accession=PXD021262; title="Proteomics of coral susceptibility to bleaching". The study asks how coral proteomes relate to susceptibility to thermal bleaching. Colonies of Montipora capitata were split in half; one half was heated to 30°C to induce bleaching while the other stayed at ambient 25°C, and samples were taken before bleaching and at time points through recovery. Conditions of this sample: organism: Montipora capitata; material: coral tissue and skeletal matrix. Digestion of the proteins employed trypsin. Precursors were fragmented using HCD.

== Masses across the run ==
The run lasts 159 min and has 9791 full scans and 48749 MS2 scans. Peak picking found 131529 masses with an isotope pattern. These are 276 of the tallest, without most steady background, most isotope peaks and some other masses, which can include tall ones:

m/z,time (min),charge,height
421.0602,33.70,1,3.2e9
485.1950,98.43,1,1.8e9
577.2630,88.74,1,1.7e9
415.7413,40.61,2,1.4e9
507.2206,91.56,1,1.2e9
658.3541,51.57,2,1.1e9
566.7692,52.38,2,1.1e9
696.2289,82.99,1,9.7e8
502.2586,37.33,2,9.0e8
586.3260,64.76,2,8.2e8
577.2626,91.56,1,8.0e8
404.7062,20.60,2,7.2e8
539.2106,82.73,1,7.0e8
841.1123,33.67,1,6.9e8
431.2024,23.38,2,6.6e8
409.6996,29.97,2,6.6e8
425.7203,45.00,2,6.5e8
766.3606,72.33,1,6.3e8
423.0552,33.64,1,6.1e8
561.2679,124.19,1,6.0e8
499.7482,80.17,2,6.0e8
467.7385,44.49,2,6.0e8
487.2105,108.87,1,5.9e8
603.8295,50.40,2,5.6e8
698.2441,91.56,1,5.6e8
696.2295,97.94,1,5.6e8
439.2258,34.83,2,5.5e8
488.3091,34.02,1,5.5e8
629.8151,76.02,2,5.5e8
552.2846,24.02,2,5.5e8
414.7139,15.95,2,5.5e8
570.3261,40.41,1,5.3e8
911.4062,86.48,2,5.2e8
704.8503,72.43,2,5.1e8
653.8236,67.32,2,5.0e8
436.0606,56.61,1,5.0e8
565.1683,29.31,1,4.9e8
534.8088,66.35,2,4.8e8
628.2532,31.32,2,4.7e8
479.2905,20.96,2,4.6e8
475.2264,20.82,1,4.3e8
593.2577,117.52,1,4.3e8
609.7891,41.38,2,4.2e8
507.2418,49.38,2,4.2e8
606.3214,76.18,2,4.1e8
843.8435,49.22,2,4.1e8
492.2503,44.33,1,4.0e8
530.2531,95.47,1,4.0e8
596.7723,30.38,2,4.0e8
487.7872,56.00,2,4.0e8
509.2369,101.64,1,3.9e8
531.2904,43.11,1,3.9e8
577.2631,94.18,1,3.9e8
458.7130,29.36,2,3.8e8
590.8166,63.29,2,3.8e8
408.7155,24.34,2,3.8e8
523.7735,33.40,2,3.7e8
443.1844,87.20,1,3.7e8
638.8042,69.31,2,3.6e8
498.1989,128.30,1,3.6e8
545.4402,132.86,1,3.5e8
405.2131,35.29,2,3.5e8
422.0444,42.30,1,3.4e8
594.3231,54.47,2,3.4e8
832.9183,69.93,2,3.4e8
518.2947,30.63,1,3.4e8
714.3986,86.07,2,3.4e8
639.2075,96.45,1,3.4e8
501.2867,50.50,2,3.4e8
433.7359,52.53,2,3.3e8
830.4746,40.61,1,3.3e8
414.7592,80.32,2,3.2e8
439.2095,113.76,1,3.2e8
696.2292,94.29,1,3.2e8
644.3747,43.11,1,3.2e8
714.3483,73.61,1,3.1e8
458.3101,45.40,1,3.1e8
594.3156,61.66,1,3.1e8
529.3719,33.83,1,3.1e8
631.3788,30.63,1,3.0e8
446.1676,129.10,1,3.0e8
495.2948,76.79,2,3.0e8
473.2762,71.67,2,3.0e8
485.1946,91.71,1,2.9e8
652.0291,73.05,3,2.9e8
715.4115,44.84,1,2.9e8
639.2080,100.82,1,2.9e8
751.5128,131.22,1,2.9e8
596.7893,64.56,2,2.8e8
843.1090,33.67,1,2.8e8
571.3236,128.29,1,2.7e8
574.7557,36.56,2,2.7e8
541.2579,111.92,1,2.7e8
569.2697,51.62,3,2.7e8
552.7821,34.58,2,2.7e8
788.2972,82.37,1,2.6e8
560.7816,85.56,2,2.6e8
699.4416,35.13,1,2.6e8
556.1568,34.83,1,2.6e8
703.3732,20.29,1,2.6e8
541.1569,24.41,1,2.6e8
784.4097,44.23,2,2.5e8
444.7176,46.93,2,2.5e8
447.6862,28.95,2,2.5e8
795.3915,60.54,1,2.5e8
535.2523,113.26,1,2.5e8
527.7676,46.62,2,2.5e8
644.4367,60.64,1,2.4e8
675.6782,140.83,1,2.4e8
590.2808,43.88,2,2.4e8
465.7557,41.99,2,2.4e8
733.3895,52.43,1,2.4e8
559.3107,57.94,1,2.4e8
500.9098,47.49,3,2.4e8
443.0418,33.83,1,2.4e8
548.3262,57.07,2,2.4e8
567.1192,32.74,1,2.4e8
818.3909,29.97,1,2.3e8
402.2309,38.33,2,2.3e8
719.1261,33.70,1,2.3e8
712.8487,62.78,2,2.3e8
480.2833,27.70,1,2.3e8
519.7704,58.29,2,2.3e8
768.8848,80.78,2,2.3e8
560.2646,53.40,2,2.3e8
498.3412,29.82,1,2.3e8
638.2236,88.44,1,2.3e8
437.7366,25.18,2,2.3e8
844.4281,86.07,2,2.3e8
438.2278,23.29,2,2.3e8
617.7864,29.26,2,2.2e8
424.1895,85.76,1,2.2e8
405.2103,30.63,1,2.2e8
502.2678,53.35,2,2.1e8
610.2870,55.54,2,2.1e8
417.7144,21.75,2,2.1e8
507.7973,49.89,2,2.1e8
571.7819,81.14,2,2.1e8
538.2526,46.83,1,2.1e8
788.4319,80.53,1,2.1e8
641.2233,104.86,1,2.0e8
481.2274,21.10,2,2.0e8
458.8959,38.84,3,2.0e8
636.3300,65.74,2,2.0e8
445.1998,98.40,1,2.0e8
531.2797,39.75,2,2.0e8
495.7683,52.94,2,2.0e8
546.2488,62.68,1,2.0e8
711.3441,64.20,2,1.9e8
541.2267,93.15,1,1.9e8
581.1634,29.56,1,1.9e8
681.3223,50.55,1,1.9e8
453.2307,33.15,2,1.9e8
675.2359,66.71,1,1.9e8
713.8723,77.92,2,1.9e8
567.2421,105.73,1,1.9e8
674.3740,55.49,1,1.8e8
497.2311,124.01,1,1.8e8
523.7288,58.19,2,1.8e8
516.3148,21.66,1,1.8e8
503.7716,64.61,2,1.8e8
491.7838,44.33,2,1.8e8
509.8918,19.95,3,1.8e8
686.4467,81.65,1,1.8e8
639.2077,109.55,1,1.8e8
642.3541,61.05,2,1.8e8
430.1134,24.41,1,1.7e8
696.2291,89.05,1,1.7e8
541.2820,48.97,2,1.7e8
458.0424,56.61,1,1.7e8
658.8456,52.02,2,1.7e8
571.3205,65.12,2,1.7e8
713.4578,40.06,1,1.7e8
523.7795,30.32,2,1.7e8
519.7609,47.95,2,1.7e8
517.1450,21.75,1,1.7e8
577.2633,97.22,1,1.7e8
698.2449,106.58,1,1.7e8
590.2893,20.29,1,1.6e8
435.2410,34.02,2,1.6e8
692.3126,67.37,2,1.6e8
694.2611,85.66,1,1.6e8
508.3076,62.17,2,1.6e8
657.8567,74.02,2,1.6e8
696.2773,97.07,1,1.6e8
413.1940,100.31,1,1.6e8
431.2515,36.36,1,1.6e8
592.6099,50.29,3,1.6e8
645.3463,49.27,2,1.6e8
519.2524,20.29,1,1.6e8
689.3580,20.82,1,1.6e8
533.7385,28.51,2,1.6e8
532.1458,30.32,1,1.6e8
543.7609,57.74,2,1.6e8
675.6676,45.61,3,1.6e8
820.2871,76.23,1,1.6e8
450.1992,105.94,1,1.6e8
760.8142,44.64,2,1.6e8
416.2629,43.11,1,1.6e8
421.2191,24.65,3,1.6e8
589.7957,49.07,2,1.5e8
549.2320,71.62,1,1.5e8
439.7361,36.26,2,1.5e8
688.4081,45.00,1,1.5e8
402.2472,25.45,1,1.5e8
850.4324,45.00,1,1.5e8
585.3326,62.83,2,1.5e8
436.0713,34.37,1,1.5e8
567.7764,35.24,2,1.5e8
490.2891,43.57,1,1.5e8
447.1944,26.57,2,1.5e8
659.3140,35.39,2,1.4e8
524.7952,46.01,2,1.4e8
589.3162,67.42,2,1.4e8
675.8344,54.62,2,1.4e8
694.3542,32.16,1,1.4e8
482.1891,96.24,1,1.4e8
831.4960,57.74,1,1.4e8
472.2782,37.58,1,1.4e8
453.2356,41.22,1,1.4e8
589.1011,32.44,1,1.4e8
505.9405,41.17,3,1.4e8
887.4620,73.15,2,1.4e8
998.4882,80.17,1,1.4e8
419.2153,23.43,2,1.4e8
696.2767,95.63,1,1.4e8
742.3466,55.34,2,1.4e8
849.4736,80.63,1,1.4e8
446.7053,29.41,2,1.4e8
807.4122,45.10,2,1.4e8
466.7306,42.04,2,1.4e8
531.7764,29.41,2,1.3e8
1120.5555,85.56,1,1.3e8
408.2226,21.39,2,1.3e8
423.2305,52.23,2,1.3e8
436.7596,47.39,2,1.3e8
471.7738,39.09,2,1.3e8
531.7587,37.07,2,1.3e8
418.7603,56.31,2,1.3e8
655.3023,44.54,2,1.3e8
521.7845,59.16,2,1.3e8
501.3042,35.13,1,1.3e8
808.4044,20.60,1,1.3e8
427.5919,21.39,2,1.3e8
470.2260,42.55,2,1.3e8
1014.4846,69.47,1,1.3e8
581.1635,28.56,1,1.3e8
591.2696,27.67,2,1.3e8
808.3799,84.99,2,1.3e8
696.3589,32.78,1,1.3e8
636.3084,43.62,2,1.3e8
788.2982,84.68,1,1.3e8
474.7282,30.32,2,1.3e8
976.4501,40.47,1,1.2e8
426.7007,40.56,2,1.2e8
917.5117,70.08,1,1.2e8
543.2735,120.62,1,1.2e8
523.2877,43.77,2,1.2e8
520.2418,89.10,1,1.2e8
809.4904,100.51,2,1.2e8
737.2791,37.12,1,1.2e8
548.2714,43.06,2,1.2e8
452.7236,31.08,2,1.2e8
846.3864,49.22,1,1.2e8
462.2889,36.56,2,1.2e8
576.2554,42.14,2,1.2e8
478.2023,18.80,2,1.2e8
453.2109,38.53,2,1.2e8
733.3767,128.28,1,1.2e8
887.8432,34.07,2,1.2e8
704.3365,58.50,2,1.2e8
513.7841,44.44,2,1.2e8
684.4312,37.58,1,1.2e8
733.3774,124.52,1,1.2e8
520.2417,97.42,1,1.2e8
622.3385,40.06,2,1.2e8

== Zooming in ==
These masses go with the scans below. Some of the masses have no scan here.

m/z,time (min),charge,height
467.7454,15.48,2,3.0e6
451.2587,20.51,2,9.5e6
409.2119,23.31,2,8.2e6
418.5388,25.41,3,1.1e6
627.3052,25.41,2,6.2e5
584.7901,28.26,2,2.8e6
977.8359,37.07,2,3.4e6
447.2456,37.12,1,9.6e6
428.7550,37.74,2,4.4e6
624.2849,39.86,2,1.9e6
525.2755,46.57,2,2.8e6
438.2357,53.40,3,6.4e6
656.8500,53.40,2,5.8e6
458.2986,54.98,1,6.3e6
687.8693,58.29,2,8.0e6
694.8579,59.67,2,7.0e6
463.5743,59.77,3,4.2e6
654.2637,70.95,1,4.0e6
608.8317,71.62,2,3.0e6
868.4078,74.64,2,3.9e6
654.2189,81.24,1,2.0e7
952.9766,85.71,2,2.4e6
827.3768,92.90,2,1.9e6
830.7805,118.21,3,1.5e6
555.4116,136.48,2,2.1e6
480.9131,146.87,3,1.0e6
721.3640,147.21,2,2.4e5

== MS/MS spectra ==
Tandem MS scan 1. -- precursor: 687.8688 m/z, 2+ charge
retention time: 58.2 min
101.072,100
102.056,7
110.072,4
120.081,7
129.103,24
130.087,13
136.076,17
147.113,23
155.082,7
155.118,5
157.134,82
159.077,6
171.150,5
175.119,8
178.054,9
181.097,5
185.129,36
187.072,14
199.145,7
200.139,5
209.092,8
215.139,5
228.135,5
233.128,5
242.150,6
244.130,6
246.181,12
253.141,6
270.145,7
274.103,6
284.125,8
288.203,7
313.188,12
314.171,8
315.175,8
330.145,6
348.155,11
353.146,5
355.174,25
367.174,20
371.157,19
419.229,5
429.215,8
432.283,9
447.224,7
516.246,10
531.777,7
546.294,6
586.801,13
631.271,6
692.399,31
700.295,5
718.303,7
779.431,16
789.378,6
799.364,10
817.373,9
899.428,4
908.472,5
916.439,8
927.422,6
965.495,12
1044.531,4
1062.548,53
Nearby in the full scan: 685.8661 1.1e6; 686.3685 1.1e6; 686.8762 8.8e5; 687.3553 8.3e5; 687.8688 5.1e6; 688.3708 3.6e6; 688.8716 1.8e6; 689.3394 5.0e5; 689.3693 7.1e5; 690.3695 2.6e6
Leading candidate: AIQPGESPYSVVK
Confidence: 0.99
Ion assignments: 101.07: imm Q, 157.13: a(2), 1062.55: y(10), 185.13: b(2), 692.40: y(6), 129.10: y(1)-H2O, 147.11: y(1), 371.16: int PGES, 136.08: imm Y, 779.43: y(7), 187.07: int GE, 130.09: y(1)-NH3, 586.80: y(11)-H2O 2+, 965.50: y(9), 246.18: y(2), 313.19: b(3), 348.16: int SPY, 432.28: y(4), 284.13: int PGE, 447.22: int PYSV, 199.15: int VV, 155.08: int PG, 531.78: y(10) 2+, 102.06: imm E, 242.15: int IQ, 546.29: int PYSVV, 330.15: int SPY-H2O, 159.08: int GE-CO, 631.27: int PGESPY, 274.10: int GES, 171.15: int VV-CO, 908.47: y(8), 1044.53: y(10)-H2O

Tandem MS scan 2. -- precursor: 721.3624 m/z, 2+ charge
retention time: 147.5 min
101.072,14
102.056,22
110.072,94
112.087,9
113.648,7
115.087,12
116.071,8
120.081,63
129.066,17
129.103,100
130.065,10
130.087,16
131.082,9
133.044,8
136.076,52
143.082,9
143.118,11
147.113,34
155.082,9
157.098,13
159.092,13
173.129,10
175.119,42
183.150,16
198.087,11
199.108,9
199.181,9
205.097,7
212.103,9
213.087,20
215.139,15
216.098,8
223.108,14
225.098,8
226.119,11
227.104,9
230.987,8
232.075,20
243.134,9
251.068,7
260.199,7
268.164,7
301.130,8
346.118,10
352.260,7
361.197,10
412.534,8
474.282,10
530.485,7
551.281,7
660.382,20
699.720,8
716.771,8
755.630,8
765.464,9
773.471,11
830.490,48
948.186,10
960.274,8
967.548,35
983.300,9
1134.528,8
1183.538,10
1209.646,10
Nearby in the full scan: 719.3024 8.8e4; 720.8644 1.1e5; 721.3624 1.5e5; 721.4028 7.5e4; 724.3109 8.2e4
Leading candidate: AC(+57.02)NQHGISVIWR picked at isotope +1
Confidence: 0.90
Ion assignments: 110.07: imm H, 830.49: y(7), 175.12: y(1), 967.55: y(8), 660.38: y(5), 232.08: b(2), 101.07: imm Q, 159.09: imm W, 773.47: y(6), 474.28: y(3), 361.20: y(2), 346.12: b(3), 1209.65: y(10), 112.09: imm R-NH3, 133.04: imm C(cam)

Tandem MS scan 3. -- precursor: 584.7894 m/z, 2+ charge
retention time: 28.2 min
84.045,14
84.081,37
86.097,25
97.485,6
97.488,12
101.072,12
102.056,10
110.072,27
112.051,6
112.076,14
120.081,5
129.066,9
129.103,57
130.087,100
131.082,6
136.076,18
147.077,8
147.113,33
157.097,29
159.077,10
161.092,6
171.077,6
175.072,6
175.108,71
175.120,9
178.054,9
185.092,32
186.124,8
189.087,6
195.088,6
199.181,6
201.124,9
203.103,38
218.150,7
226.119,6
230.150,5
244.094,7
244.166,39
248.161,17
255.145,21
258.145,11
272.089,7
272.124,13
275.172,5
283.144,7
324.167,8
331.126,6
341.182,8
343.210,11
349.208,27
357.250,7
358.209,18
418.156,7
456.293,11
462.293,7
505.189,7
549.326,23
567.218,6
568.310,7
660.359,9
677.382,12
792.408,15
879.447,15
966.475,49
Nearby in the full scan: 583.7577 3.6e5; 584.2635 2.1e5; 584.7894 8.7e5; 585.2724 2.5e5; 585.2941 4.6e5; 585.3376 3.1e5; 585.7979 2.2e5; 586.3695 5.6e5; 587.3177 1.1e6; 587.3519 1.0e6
Leading candidate: TTSSDQSLTTK
Confidence: 0.99
Ion assignments: 130.09: y(1)-NH3, 175.11: a(2), 129.10: y(1)-H2O, 966.48: y(9), 203.10: b(2), 84.08: imm K-NH3, 147.11: y(1), 185.09: b(2)-H2O, 349.21: y(3), 86.10: imm L/I, 549.33: y(5), 248.16: y(2), 879.45: y(8), 792.41: y(7), 84.05: imm Q-NH3, 272.12: b(3)-H2O, 101.07: imm Q, 677.38: y(6), 201.12: int SL, 660.36: y(6)-NH3, 147.08: int SS-CO, 462.29: y(4), 418.16: int SSDQ, 244.09: int DQ, 161.09: int TS-CO, 175.07: int SS, 331.13: int SDQ, 171.08: int TS-H2O, 189.09: int TS, 230.15: y(2)-H2O

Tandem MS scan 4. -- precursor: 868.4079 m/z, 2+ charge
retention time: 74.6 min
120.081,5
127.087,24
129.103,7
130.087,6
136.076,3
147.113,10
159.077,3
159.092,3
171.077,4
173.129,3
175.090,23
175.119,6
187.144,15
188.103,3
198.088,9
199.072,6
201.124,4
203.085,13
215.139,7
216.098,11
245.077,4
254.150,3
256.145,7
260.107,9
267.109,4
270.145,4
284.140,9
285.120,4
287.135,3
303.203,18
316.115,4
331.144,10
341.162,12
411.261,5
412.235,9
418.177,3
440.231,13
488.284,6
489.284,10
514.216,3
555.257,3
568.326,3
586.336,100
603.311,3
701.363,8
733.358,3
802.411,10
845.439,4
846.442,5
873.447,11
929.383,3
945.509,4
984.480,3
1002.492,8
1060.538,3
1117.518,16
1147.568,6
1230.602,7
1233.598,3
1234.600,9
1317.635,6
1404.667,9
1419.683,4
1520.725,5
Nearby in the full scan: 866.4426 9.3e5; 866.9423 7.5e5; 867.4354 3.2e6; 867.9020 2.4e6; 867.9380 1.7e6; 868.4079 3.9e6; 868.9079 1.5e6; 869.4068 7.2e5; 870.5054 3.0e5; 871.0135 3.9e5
Leading candidate: AMQSSLDEATDPWGVK picked at isotope +1
Confidence: 0.99
Ion assignments: 586.34: y(5), 175.09: a(2), 303.20: y(3), 1117.52: y(10), 203.09: b(2), 440.23: int PWGV, 341.16: int PWG, 873.45: y(8), 216.10: int QS, 489.28: y(4), 802.41: y(7), 147.11: y(1), 331.14: b(3), 198.09: int QS-H2O, 284.14: int PW, 260.11: int MQ, 1404.67: y(13), 701.36: y(6), 1002.49: y(9), 129.10: y(1)-H2O, 1230.60: y(11), 256.15: int PW-CO, 1317.64: y(12), 130.09: y(1)-NH3, 245.08: int DE, 316.12: int DEA, 201.12: int SL, 188.10: int QS-CO, 159.09: imm W, 984.48: y(9)-H2O, 173.13: int SL-CO, 418.18: b(4)

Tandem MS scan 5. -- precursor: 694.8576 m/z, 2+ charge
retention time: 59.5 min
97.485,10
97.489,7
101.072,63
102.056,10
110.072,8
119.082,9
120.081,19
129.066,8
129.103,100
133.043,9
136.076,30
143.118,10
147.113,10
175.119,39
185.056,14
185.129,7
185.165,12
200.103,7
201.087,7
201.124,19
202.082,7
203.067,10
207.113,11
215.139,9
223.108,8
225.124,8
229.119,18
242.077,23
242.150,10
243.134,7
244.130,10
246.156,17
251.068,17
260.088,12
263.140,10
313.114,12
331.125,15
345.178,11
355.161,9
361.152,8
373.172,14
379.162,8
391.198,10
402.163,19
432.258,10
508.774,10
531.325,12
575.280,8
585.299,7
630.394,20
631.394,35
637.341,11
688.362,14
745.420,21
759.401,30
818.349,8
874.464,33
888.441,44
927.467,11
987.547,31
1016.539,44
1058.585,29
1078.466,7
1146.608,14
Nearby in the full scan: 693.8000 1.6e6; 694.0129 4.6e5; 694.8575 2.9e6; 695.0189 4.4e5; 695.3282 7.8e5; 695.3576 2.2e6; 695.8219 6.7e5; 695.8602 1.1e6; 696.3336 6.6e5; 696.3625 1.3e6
Leading candidate: unassigned

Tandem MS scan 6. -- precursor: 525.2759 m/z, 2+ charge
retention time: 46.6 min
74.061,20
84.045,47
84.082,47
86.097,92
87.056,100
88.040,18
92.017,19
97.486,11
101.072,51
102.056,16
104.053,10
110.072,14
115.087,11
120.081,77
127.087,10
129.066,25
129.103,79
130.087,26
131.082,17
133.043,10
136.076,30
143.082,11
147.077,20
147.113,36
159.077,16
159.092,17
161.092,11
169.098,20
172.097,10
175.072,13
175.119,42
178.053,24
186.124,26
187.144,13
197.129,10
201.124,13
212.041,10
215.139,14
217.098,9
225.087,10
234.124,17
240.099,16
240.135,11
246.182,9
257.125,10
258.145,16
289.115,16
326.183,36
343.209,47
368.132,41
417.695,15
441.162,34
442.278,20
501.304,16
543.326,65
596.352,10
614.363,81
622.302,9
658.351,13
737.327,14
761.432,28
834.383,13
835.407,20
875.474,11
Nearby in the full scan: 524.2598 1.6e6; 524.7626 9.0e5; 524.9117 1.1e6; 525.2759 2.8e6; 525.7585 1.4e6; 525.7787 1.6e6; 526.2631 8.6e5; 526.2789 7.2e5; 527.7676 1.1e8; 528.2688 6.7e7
Leading candidate: SSNFATVPAR
Confidence: 0.99
Ion assignments: 87.06: imm N, 614.36: y(6), 120.08: imm F, 543.33: y(5), 343.21: y(3), 175.12: y(1), 326.18: y(3)-NH3, 761.43: y(7), 442.28: y(4), 147.08: a(2), 74.06: imm T, 289.12: b(3), 175.07: b(2), 875.47: y(8), 596.35: y(6)-H2O

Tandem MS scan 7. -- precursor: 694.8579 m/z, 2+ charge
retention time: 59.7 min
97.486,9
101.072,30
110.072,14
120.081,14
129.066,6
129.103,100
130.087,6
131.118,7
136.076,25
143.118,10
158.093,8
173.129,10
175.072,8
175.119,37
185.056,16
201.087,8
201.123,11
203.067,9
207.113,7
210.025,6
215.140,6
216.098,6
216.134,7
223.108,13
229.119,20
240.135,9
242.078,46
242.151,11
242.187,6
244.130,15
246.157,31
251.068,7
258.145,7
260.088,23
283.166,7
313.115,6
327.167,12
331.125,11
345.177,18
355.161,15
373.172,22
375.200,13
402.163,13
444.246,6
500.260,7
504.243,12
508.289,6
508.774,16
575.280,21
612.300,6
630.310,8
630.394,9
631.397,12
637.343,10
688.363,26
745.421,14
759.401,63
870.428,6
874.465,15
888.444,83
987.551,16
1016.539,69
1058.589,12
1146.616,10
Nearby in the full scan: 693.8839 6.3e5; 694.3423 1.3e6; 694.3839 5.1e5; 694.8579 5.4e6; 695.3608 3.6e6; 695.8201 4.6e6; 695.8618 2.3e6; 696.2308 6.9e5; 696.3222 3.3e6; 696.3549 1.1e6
Leading candidate: none found

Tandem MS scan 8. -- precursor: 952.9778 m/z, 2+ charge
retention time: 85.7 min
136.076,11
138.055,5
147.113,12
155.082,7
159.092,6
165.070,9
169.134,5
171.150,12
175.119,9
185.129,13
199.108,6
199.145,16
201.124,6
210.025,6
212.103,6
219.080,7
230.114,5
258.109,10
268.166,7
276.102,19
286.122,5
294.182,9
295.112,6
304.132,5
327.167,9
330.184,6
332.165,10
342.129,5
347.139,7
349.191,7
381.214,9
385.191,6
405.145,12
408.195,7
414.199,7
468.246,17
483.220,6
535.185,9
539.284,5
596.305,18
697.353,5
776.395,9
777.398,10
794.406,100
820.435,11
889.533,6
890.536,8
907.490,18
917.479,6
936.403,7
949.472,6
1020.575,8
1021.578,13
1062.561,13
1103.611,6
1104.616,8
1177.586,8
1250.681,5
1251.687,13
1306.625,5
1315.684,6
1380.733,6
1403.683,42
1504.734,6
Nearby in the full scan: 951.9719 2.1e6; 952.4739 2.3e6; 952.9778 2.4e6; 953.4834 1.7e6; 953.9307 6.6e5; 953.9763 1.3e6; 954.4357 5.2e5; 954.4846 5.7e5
Leading candidate: VVMATPEDLEANAEFIR
Confidence: 0.99
Ion assignments: 1403.68: y(12), 199.15: b(2), 1062.56: y(9), 171.15: a(2), 820.44: y(7), 175.12: y(1), 1177.59: y(10), 949.47: y(8), 330.18: b(3), 1504.73: y(13), 304.13: int MAT, 1306.63: y(11), 342.13: int PED, 286.12: int MAT-H2O

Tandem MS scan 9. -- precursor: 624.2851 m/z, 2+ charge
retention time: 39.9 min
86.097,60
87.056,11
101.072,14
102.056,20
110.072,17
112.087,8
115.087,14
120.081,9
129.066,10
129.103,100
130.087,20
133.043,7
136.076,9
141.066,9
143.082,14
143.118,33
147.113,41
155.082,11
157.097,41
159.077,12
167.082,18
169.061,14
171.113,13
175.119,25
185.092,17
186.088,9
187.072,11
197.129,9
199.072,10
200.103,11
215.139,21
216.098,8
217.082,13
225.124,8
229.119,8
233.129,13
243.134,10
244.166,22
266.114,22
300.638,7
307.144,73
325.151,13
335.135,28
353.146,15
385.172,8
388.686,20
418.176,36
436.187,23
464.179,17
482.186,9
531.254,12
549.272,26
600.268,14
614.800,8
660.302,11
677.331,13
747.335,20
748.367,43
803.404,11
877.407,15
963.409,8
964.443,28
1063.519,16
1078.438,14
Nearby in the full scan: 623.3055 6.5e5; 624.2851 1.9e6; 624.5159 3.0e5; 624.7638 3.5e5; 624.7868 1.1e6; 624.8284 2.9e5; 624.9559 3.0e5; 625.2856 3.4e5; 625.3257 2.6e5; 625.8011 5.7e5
Leading candidate: EGPSEAQIEC(+57.02)K
Confidence: 0.99
Ion assignments: 129.10: y(1)-H2O, 307.14: y(2), 86.10: imm L/I, 748.37: y(6), 147.11: y(1), 157.10: int PS-CO, 418.18: y(3)-H2O, 964.44: y(8), 549.27: y(4), 436.19: y(3), 266.11: b(3)-H2O, 215.14: int IE-CO, 102.06: a(1), 130.09: y(1)-NH3, 167.08: int PS-H2O, 185.09: int PS, 353.15: b(4)-H2O, 877.41: y(7), 169.06: b(2)-H2O, 101.07: imm Q, 677.33: y(5), 217.08: int SE, 159.08: a(2), 531.25: y(9) 2+, 200.10: int AQ, 187.07: b(2), 155.08: int GP, 660.30: y(5)-NH3, 243.13: int IE, 199.07: int SE-H2O, 482.19: b(5)-H2O, 385.17: int PSEA, 225.12: int IE-H2O, 133.04: imm C(cam)

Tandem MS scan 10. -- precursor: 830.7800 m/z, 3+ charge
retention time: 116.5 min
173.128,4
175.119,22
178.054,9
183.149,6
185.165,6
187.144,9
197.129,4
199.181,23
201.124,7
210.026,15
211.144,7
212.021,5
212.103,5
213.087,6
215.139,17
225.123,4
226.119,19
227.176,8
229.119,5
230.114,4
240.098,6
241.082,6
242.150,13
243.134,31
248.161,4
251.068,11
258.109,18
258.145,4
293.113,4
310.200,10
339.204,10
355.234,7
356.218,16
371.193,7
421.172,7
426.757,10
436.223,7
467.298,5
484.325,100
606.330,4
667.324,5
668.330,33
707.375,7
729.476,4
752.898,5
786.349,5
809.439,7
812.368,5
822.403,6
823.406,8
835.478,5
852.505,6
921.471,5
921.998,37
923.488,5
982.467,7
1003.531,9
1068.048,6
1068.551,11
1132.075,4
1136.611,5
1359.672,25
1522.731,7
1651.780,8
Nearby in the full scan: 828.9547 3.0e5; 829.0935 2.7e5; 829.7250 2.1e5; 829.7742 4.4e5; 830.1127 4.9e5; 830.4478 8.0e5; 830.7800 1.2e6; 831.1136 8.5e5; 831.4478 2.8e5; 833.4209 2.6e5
Leading candidate: no reliable match

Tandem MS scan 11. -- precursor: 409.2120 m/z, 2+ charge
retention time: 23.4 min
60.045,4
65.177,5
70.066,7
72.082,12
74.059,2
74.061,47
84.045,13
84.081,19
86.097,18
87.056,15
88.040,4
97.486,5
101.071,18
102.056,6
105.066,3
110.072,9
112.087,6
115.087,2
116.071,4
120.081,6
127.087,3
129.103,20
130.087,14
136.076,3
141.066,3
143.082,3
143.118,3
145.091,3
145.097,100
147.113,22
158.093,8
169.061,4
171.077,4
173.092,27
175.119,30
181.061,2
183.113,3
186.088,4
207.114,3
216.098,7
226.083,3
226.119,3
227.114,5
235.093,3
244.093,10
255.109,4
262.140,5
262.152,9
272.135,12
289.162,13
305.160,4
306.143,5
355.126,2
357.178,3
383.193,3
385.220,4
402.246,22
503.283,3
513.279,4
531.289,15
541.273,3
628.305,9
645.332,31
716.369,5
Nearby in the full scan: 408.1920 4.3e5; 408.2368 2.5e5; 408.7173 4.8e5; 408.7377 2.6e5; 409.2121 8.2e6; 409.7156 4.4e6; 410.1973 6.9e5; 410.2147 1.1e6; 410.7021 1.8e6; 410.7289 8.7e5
Leading candidate: TANEINR
Confidence: 0.99
Ion assignments: 145.10: a(2), 74.06: a(1), 645.33: y(5), 175.12: y(1), 173.09: b(2), 402.25: y(3), 86.10: imm L/I, 87.06: imm N, 531.29: y(4), 289.16: y(2), 84.05: imm E-H2O, 272.14: y(2)-NH3, 244.09: int NE, 628.31: y(5)-NH3, 158.09: y(1)-NH3, 216.10: int NE-CO, 102.06: imm E, 112.09: imm R-NH3, 716.37: y(6), 513.28: y(4)-H2O, 385.22: y(3)-NH3, 186.09: int AN, 357.18: int NEI, 226.08: int NE-H2O

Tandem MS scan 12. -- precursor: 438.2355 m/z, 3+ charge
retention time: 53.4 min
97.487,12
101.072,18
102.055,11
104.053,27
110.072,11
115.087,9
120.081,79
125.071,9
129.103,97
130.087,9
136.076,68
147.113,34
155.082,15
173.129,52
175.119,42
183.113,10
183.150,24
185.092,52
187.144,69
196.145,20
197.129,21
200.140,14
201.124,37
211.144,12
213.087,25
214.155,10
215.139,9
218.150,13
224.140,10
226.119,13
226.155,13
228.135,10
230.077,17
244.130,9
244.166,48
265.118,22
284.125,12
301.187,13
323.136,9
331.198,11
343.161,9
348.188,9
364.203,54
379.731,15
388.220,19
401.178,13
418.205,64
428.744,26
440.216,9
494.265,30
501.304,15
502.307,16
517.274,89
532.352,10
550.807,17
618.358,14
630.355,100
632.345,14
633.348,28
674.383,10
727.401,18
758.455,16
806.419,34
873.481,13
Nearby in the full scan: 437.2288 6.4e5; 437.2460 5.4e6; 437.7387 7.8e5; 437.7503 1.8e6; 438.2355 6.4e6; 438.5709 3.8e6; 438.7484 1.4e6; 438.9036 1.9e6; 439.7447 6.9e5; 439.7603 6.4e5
Leading candidate: DPINDKLVNER
Confidence: 0.99
Ion assignments: 630.36: y(5), 517.27: y(4), 418.21: y(3), 185.09: a(2), 175.12: y(1), 494.27: y(8) 2+, 213.09: b(2), 550.81: y(9) 2+, 758.46: y(6), 379.73: y(6) 2+, 873.48: y(7), 401.18: y(3)-NH3, 102.06: imm E, 440.22: b(4), 343.16: int IND

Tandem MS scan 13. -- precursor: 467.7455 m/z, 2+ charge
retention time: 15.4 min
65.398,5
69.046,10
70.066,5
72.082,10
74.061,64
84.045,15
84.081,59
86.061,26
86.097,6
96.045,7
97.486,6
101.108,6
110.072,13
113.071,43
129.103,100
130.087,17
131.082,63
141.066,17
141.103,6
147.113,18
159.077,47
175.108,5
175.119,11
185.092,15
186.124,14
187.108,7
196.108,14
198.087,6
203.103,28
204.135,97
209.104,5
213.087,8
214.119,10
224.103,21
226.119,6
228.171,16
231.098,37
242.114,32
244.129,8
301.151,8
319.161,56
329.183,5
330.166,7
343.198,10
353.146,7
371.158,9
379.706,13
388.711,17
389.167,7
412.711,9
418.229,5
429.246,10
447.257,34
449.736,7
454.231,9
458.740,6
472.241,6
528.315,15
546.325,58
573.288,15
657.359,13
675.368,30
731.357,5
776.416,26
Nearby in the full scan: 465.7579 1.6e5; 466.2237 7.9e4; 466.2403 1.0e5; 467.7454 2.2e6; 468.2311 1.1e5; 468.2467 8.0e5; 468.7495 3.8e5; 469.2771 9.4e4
Leading candidate: GTTEVKDGK
Confidence: 0.99
Ion assignments: 129.10: y(1)-H2O, 204.14: y(2), 74.06: imm T, 131.08: a(2), 84.08: imm K-NH3, 546.33: y(5), 319.16: y(3), 159.08: b(2), 231.10: int TE, 447.26: y(4), 242.11: b(3)-H2O, 675.37: y(6), 203.10: int TT, 776.42: y(7), 147.11: y(1), 141.07: b(2)-H2O, 388.71: y(7) 2+, 130.09: y(1)-NH3, 228.17: int VK, 528.32: y(5)-H2O, 185.09: int TT-H2O, 84.05: imm E-H2O, 186.12: y(2)-H2O, 379.71: y(7)-H2O 2+, 657.36: y(6)-H2O, 429.25: y(4)-H2O, 72.08: imm V, 343.20: int VKD, 371.16: b(4)-H2O, 213.09: int TE-H2O, 244.13: int KD, 301.15: y(3)-H2O, 330.17: int TEV, 389.17: b(4), 187.11: y(2)-NH3, 472.24: int EVKD, 101.11: imm K, 458.74: prec-H2O 2+, 731.36: b(7), 329.18: y(6)-H2O 2+, 175.11: int TT-CO

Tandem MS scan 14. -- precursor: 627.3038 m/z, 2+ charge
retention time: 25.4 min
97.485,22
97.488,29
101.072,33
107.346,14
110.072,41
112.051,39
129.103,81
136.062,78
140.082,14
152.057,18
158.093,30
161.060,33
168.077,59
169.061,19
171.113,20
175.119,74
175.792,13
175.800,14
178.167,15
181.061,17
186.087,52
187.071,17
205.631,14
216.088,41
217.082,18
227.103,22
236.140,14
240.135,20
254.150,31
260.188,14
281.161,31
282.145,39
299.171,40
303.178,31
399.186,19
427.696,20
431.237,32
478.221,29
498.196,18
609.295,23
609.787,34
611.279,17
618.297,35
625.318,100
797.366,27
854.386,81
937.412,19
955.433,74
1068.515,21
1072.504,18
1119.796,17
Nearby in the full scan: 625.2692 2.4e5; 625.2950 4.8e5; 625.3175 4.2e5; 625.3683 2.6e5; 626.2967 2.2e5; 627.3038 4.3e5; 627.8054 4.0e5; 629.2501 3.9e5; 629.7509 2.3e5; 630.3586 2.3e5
Leading candidate: QGLTGGDGHQQR
Confidence: 0.99
Ion assignments: 625.32: y(5), 854.39: y(8), 175.12: y(1), 955.43: y(9), 168.08: b(2)-H2O, 186.09: b(2), 110.07: imm H, 299.17: b(3), 282.15: b(3)-NH3, 618.30: prec-H2O 2+, 101.07: a(1), 431.24: y(3), 303.18: y(2), 281.16: b(3)-H2O, 158.09: a(2), 478.22: y(9) 2+, 797.37: y(7), 1068.52: y(10), 427.70: y(8) 2+, 171.11: int GL, 169.06: b(2)-NH3, 399.19: y(7) 2+, 611.28: b(7)-H2O

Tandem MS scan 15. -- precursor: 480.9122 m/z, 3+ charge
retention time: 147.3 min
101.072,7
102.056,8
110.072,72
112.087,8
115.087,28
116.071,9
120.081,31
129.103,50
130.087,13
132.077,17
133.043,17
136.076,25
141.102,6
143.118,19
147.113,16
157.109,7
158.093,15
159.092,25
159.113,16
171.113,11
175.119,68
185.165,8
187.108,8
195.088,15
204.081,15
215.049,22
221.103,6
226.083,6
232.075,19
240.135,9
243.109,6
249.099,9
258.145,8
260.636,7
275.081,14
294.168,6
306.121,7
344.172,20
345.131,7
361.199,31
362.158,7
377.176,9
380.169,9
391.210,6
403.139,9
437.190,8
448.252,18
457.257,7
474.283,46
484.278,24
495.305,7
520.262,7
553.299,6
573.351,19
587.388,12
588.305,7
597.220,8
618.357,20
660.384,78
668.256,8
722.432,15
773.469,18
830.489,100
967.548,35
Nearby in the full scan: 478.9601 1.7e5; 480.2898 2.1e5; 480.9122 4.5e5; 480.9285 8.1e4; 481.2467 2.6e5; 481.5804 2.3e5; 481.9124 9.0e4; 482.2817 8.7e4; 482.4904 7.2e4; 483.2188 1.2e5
Leading candidate: AC(+57.02)NQHGISVIWR
Confidence: 0.99
Ion assignments: 830.49: y(7), 660.38: y(5), 110.07: imm H, 175.12: y(1), 474.28: y(3), 967.55: y(8), 361.20: y(2), 159.09: imm W, 484.28: y(8) 2+, 344.17: y(2)-NH3, 143.12: int GI-CO, 573.35: y(4), 232.08: b(2), 773.47: y(6), 133.04: imm C(cam), 159.11: int SV-CO, 195.09: int HG, 204.08: a(2), 158.09: y(1)-NH3, 275.08: int C(+57.02)N, 171.11: int GI, 380.17: int NQH, 403.14: int C(+57.02)NQ, 240.14: int GIS-H2O, 112.09: imm R-NH3, 668.26: b(6), 187.11: int SV, 437.19: int NQHG, 258.15: int GIS, 101.07: imm Q, 457.26: y(3)-NH3, 306.12: b(5) 2+, 157.11: y(1)-H2O, 243.11: int NQ

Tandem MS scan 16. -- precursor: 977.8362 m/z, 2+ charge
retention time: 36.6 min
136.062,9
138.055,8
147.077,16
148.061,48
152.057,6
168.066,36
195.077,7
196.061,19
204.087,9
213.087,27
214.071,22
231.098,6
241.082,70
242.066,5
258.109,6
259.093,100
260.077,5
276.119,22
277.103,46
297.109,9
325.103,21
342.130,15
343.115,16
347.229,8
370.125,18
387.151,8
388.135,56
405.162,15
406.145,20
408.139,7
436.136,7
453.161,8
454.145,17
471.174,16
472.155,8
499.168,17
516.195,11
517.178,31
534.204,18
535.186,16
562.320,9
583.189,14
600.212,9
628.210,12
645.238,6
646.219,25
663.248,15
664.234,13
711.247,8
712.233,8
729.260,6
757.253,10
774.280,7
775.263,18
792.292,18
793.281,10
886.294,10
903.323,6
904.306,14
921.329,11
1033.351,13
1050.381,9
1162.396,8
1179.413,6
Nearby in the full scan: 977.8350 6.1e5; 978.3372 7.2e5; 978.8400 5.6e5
Leading candidate: EEEEEEEEEEEEEEE
Confidence: 0.99
Ion assignments: 259.09: b(2), 241.08: b(2)-H2O, 388.14: b(3), 148.06: y(1), 277.10: y(2), 517.18: b(4), 646.22: b(5), 406.15: y(3), 775.26: b(6), 370.13: b(3)-H2O, 499.17: b(4)-H2O, 535.19: y(4), 904.31: b(7), 1033.35: b(8), 664.23: y(5), 628.21: b(5)-H2O, 793.28: y(6), 886.29: b(7)-H2O, 757.25: b(6)-H2O, 1162.40: b(9), 231.10: a(2)

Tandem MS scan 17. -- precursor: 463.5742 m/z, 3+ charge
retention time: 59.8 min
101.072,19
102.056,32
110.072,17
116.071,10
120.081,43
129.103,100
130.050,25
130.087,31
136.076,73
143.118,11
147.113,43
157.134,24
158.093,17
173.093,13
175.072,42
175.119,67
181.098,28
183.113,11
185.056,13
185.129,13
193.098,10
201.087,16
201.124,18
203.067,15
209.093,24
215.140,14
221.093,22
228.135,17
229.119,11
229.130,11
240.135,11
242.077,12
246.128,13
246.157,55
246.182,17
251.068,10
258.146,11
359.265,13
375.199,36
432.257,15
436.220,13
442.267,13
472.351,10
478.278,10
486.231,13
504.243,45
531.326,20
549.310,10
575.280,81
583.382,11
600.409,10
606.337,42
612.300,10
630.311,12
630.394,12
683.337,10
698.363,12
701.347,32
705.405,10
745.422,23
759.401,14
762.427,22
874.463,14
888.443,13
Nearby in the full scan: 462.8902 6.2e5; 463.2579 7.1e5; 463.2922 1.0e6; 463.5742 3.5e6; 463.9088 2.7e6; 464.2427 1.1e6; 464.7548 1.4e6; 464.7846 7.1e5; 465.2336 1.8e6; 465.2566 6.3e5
Leading candidate: no peptide assigned

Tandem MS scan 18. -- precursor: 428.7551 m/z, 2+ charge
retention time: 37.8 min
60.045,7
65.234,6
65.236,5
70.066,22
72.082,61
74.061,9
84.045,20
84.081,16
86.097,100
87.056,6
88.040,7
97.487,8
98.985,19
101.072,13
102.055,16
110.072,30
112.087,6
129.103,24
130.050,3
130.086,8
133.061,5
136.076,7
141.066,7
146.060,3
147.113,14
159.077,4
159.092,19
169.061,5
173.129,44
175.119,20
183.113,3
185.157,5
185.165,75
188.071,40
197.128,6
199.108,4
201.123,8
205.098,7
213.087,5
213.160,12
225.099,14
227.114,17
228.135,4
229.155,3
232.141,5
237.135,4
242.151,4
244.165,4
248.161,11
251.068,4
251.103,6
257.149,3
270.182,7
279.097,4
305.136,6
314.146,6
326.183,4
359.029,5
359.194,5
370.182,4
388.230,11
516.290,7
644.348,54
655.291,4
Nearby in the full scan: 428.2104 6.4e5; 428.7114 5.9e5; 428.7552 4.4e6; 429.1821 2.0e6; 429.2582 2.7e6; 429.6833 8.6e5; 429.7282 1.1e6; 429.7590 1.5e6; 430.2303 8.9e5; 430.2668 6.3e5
Leading candidate: LVGAQGVGR
Confidence: 0.98
Ion assignments: 86.10: imm L/I, 185.17: a(2), 72.08: imm V, 644.35: y(7), 84.05: imm Q-NH3, 175.12: y(1), 101.07: imm Q, 213.16: b(2), 388.23: y(4), 516.29: y(5), 270.18: b(3), 112.09: imm R-NH3, 314.15: int GAQG, 232.14: y(2), 228.14: int VGA

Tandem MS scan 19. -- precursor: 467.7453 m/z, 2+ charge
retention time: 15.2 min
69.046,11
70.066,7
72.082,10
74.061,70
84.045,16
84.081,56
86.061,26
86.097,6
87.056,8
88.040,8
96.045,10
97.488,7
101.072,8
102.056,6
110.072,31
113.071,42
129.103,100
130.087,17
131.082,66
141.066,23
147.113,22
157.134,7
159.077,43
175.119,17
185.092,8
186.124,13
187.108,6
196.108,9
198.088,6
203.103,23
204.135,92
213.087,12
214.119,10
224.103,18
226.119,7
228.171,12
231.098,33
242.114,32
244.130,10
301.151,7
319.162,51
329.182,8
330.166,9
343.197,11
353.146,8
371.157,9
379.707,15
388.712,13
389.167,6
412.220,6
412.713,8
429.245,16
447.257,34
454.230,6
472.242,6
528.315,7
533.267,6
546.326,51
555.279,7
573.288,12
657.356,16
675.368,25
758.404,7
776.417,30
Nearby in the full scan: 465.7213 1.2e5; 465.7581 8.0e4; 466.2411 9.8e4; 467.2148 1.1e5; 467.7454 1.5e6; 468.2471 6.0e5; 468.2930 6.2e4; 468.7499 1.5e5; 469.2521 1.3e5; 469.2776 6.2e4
The same precursor as scan 13 and at about the same time. Recurring here: that scan's y(1), y(2), y(3), y(4), y(5), y(6), y(7) and y(7) 2+.
Leading candidate: GTTEVKDGK
Confidence: 0.99
Ion assignments: 129.10: y(1)-H2O, 204.14: y(2), 74.06: imm T, 131.08: a(2), 84.08: imm K-NH3, 546.33: y(5), 319.16: y(3), 159.08: b(2), 447.26: y(4), 231.10: int TE, 242.11: b(3)-H2O, 776.42: y(7), 675.37: y(6), 203.10: int TT, 141.07: b(2)-H2O, 147.11: y(1), 130.09: y(1)-NH3, 84.05: imm E-H2O, 657.36: y(6)-H2O, 429.25: y(4)-H2O, 379.71: y(7)-H2O 2+, 186.12: y(2)-H2O, 388.71: y(7) 2+, 228.17: int VK, 213.09: int TE-H2O, 343.20: int VKD, 244.13: int KD, 72.08: imm V, 371.16: b(4)-H2O, 330.17: int TEV, 185.09: int TT-H2O, 329.18: y(6)-H2O 2+, 88.04: imm D, 528.32: y(5)-H2O, 301.15: y(3)-H2O, 758.40: y(7)-H2O, 389.17: b(4), 187.11: y(2)-NH3, 472.24: int EVKD, 102.06: imm E

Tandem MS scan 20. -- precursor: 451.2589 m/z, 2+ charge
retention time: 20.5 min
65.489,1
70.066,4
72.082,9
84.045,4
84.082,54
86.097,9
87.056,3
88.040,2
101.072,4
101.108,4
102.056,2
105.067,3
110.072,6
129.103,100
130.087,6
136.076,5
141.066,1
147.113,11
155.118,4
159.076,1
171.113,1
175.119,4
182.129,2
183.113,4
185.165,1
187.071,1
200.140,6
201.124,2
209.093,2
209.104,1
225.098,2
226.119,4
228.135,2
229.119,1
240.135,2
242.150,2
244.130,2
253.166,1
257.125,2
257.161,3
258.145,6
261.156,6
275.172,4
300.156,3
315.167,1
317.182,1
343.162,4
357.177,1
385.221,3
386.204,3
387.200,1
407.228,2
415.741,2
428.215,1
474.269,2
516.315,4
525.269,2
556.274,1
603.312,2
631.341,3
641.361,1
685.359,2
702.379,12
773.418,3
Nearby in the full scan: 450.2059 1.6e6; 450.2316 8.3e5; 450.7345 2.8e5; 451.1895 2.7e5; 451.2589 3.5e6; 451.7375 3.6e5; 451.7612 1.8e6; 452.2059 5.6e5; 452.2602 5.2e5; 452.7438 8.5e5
Leading candidate: KAVENVNK
Confidence: 0.99
Ion assignments: 129.10: y(1)-H2O, 84.08: imm K-NH3, 702.38: y(6), 147.11: y(1), 72.08: imm V, 200.14: b(2), 130.09: y(1)-NH3, 261.16: y(2), 84.05: imm E-H2O, 183.11: b(2)-NH3, 101.11: a(1), 343.16: int VEN, 773.42: y(7), 87.06: imm N, 300.16: int AVE, 525.27: b(5)-NH3, 182.13: b(2)-H2O, 244.13: y(2)-NH3, 102.06: imm E, 603.31: y(5), 474.27: y(4), 685.36: y(6)-NH3, 641.36: b(6)

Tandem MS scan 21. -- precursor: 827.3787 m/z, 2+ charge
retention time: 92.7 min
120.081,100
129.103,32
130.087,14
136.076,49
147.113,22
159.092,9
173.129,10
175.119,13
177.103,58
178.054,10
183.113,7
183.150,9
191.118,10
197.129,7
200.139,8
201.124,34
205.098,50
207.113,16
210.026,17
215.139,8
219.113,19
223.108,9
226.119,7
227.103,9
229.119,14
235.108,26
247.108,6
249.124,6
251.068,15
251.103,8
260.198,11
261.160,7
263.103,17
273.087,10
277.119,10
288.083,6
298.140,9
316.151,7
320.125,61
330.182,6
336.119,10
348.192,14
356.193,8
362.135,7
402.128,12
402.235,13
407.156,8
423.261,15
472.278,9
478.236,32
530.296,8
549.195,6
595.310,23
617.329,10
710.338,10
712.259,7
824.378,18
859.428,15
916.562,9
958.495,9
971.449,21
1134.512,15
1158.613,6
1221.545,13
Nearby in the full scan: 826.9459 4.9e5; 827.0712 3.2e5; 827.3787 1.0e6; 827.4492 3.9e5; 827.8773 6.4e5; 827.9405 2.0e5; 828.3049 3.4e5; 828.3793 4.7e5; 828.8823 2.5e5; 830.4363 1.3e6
Leading candidate: GFDLSYFNDGDYIK
Confidence: 0.99
Ion assignments: 120.08: imm F, 320.13: b(3), 177.10: a(2), 205.10: b(2), 136.08: imm Y, 201.12: int LS, 129.10: y(1)-H2O, 235.11: int FD-CO, 595.31: y(5), 147.11: y(1), 971.45: y(8), 824.38: y(7), 263.10: int FD, 1134.51: y(9), 423.26: y(3), 130.09: y(1)-NH3, 229.12: int DL, 1221.55: y(10), 402.13: int NDGD, 260.20: y(2), 173.13: int LS-CO, 710.34: y(6), 336.12: int GDY, 223.11: int SY-CO, 298.14: int DLS-H2O, 251.10: int SY, 183.11: int LS-H2O, 316.15: int DLS, 288.08: int DGD

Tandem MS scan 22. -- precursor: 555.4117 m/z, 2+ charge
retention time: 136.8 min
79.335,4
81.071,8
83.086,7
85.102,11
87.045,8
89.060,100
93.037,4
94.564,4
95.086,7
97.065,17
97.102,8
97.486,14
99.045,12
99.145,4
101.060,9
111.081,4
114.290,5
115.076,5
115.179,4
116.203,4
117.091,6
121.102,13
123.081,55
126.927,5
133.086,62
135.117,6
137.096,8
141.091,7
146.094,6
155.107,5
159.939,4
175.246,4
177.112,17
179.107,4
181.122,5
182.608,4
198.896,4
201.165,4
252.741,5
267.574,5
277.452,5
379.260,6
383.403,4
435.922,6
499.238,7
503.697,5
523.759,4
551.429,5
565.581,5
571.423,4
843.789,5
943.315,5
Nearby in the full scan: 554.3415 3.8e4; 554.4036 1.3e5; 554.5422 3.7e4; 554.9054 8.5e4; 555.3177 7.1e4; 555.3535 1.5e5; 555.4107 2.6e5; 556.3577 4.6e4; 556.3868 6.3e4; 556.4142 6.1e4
Leading candidate: unidentified

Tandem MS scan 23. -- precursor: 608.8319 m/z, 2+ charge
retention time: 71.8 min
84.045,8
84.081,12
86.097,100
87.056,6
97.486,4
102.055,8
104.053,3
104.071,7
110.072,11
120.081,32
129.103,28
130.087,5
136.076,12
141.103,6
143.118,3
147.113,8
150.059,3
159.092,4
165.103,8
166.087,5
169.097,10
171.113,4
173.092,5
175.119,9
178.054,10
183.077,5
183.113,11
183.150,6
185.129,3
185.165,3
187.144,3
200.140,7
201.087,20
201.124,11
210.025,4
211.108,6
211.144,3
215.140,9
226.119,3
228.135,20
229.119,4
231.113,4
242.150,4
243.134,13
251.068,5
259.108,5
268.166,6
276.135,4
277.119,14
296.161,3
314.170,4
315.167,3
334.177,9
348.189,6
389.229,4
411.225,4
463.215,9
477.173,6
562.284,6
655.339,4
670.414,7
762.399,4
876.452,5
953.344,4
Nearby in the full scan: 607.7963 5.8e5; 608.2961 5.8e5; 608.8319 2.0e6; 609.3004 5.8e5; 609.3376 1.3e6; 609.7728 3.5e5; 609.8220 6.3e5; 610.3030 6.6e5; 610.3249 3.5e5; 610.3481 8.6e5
Leading candidate: INLNSLVDSNK
Confidence: 0.99
Ion assignments: 86.10: imm L/I, 129.10: y(1)-H2O, 228.14: b(2), 84.08: imm K-NH3, 463.22: y(4), 147.11: y(1), 200.14: a(2), 348.19: y(3), 562.28: y(5), 211.11: b(2)-NH3, 87.06: imm N, 130.09: y(1)-NH3, 762.40: y(7), 315.17: int LNS

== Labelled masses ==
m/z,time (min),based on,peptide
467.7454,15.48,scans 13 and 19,GTTEVKDGK
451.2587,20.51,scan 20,KAVENVNK
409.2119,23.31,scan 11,TANEINR
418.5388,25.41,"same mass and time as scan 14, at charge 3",QGLTGGDGHQQR
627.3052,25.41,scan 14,QGLTGGDGHQQR
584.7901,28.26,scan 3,TTSSDQSLTTK
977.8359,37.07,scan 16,EEEEEEEEEEEEEEE
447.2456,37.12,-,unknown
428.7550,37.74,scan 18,LVGAQGVGR
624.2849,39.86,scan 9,EGPSEAQIEC(+57.02)K
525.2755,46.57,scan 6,SSNFATVPAR
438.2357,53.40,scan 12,DPINDKLVNER
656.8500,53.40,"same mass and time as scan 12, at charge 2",DPINDKLVNER
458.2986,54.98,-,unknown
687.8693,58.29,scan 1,AIQPGESPYSVVK
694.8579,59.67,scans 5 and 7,unknown
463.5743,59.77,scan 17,unknown
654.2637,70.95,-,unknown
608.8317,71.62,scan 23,INLNSLVDSNK
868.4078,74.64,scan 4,AMQSSLDEATDPWGVK picked at isotope +1
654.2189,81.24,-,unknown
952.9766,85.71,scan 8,VVMATPEDLEANAEFIR
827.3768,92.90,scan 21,GFDLSYFNDGDYIK
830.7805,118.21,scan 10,unknown
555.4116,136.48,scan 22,unknown
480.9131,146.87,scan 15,AC(+57.02)NQHGISVIWR
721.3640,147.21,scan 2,AC(+57.02)NQHGISVIWR picked at isotope +1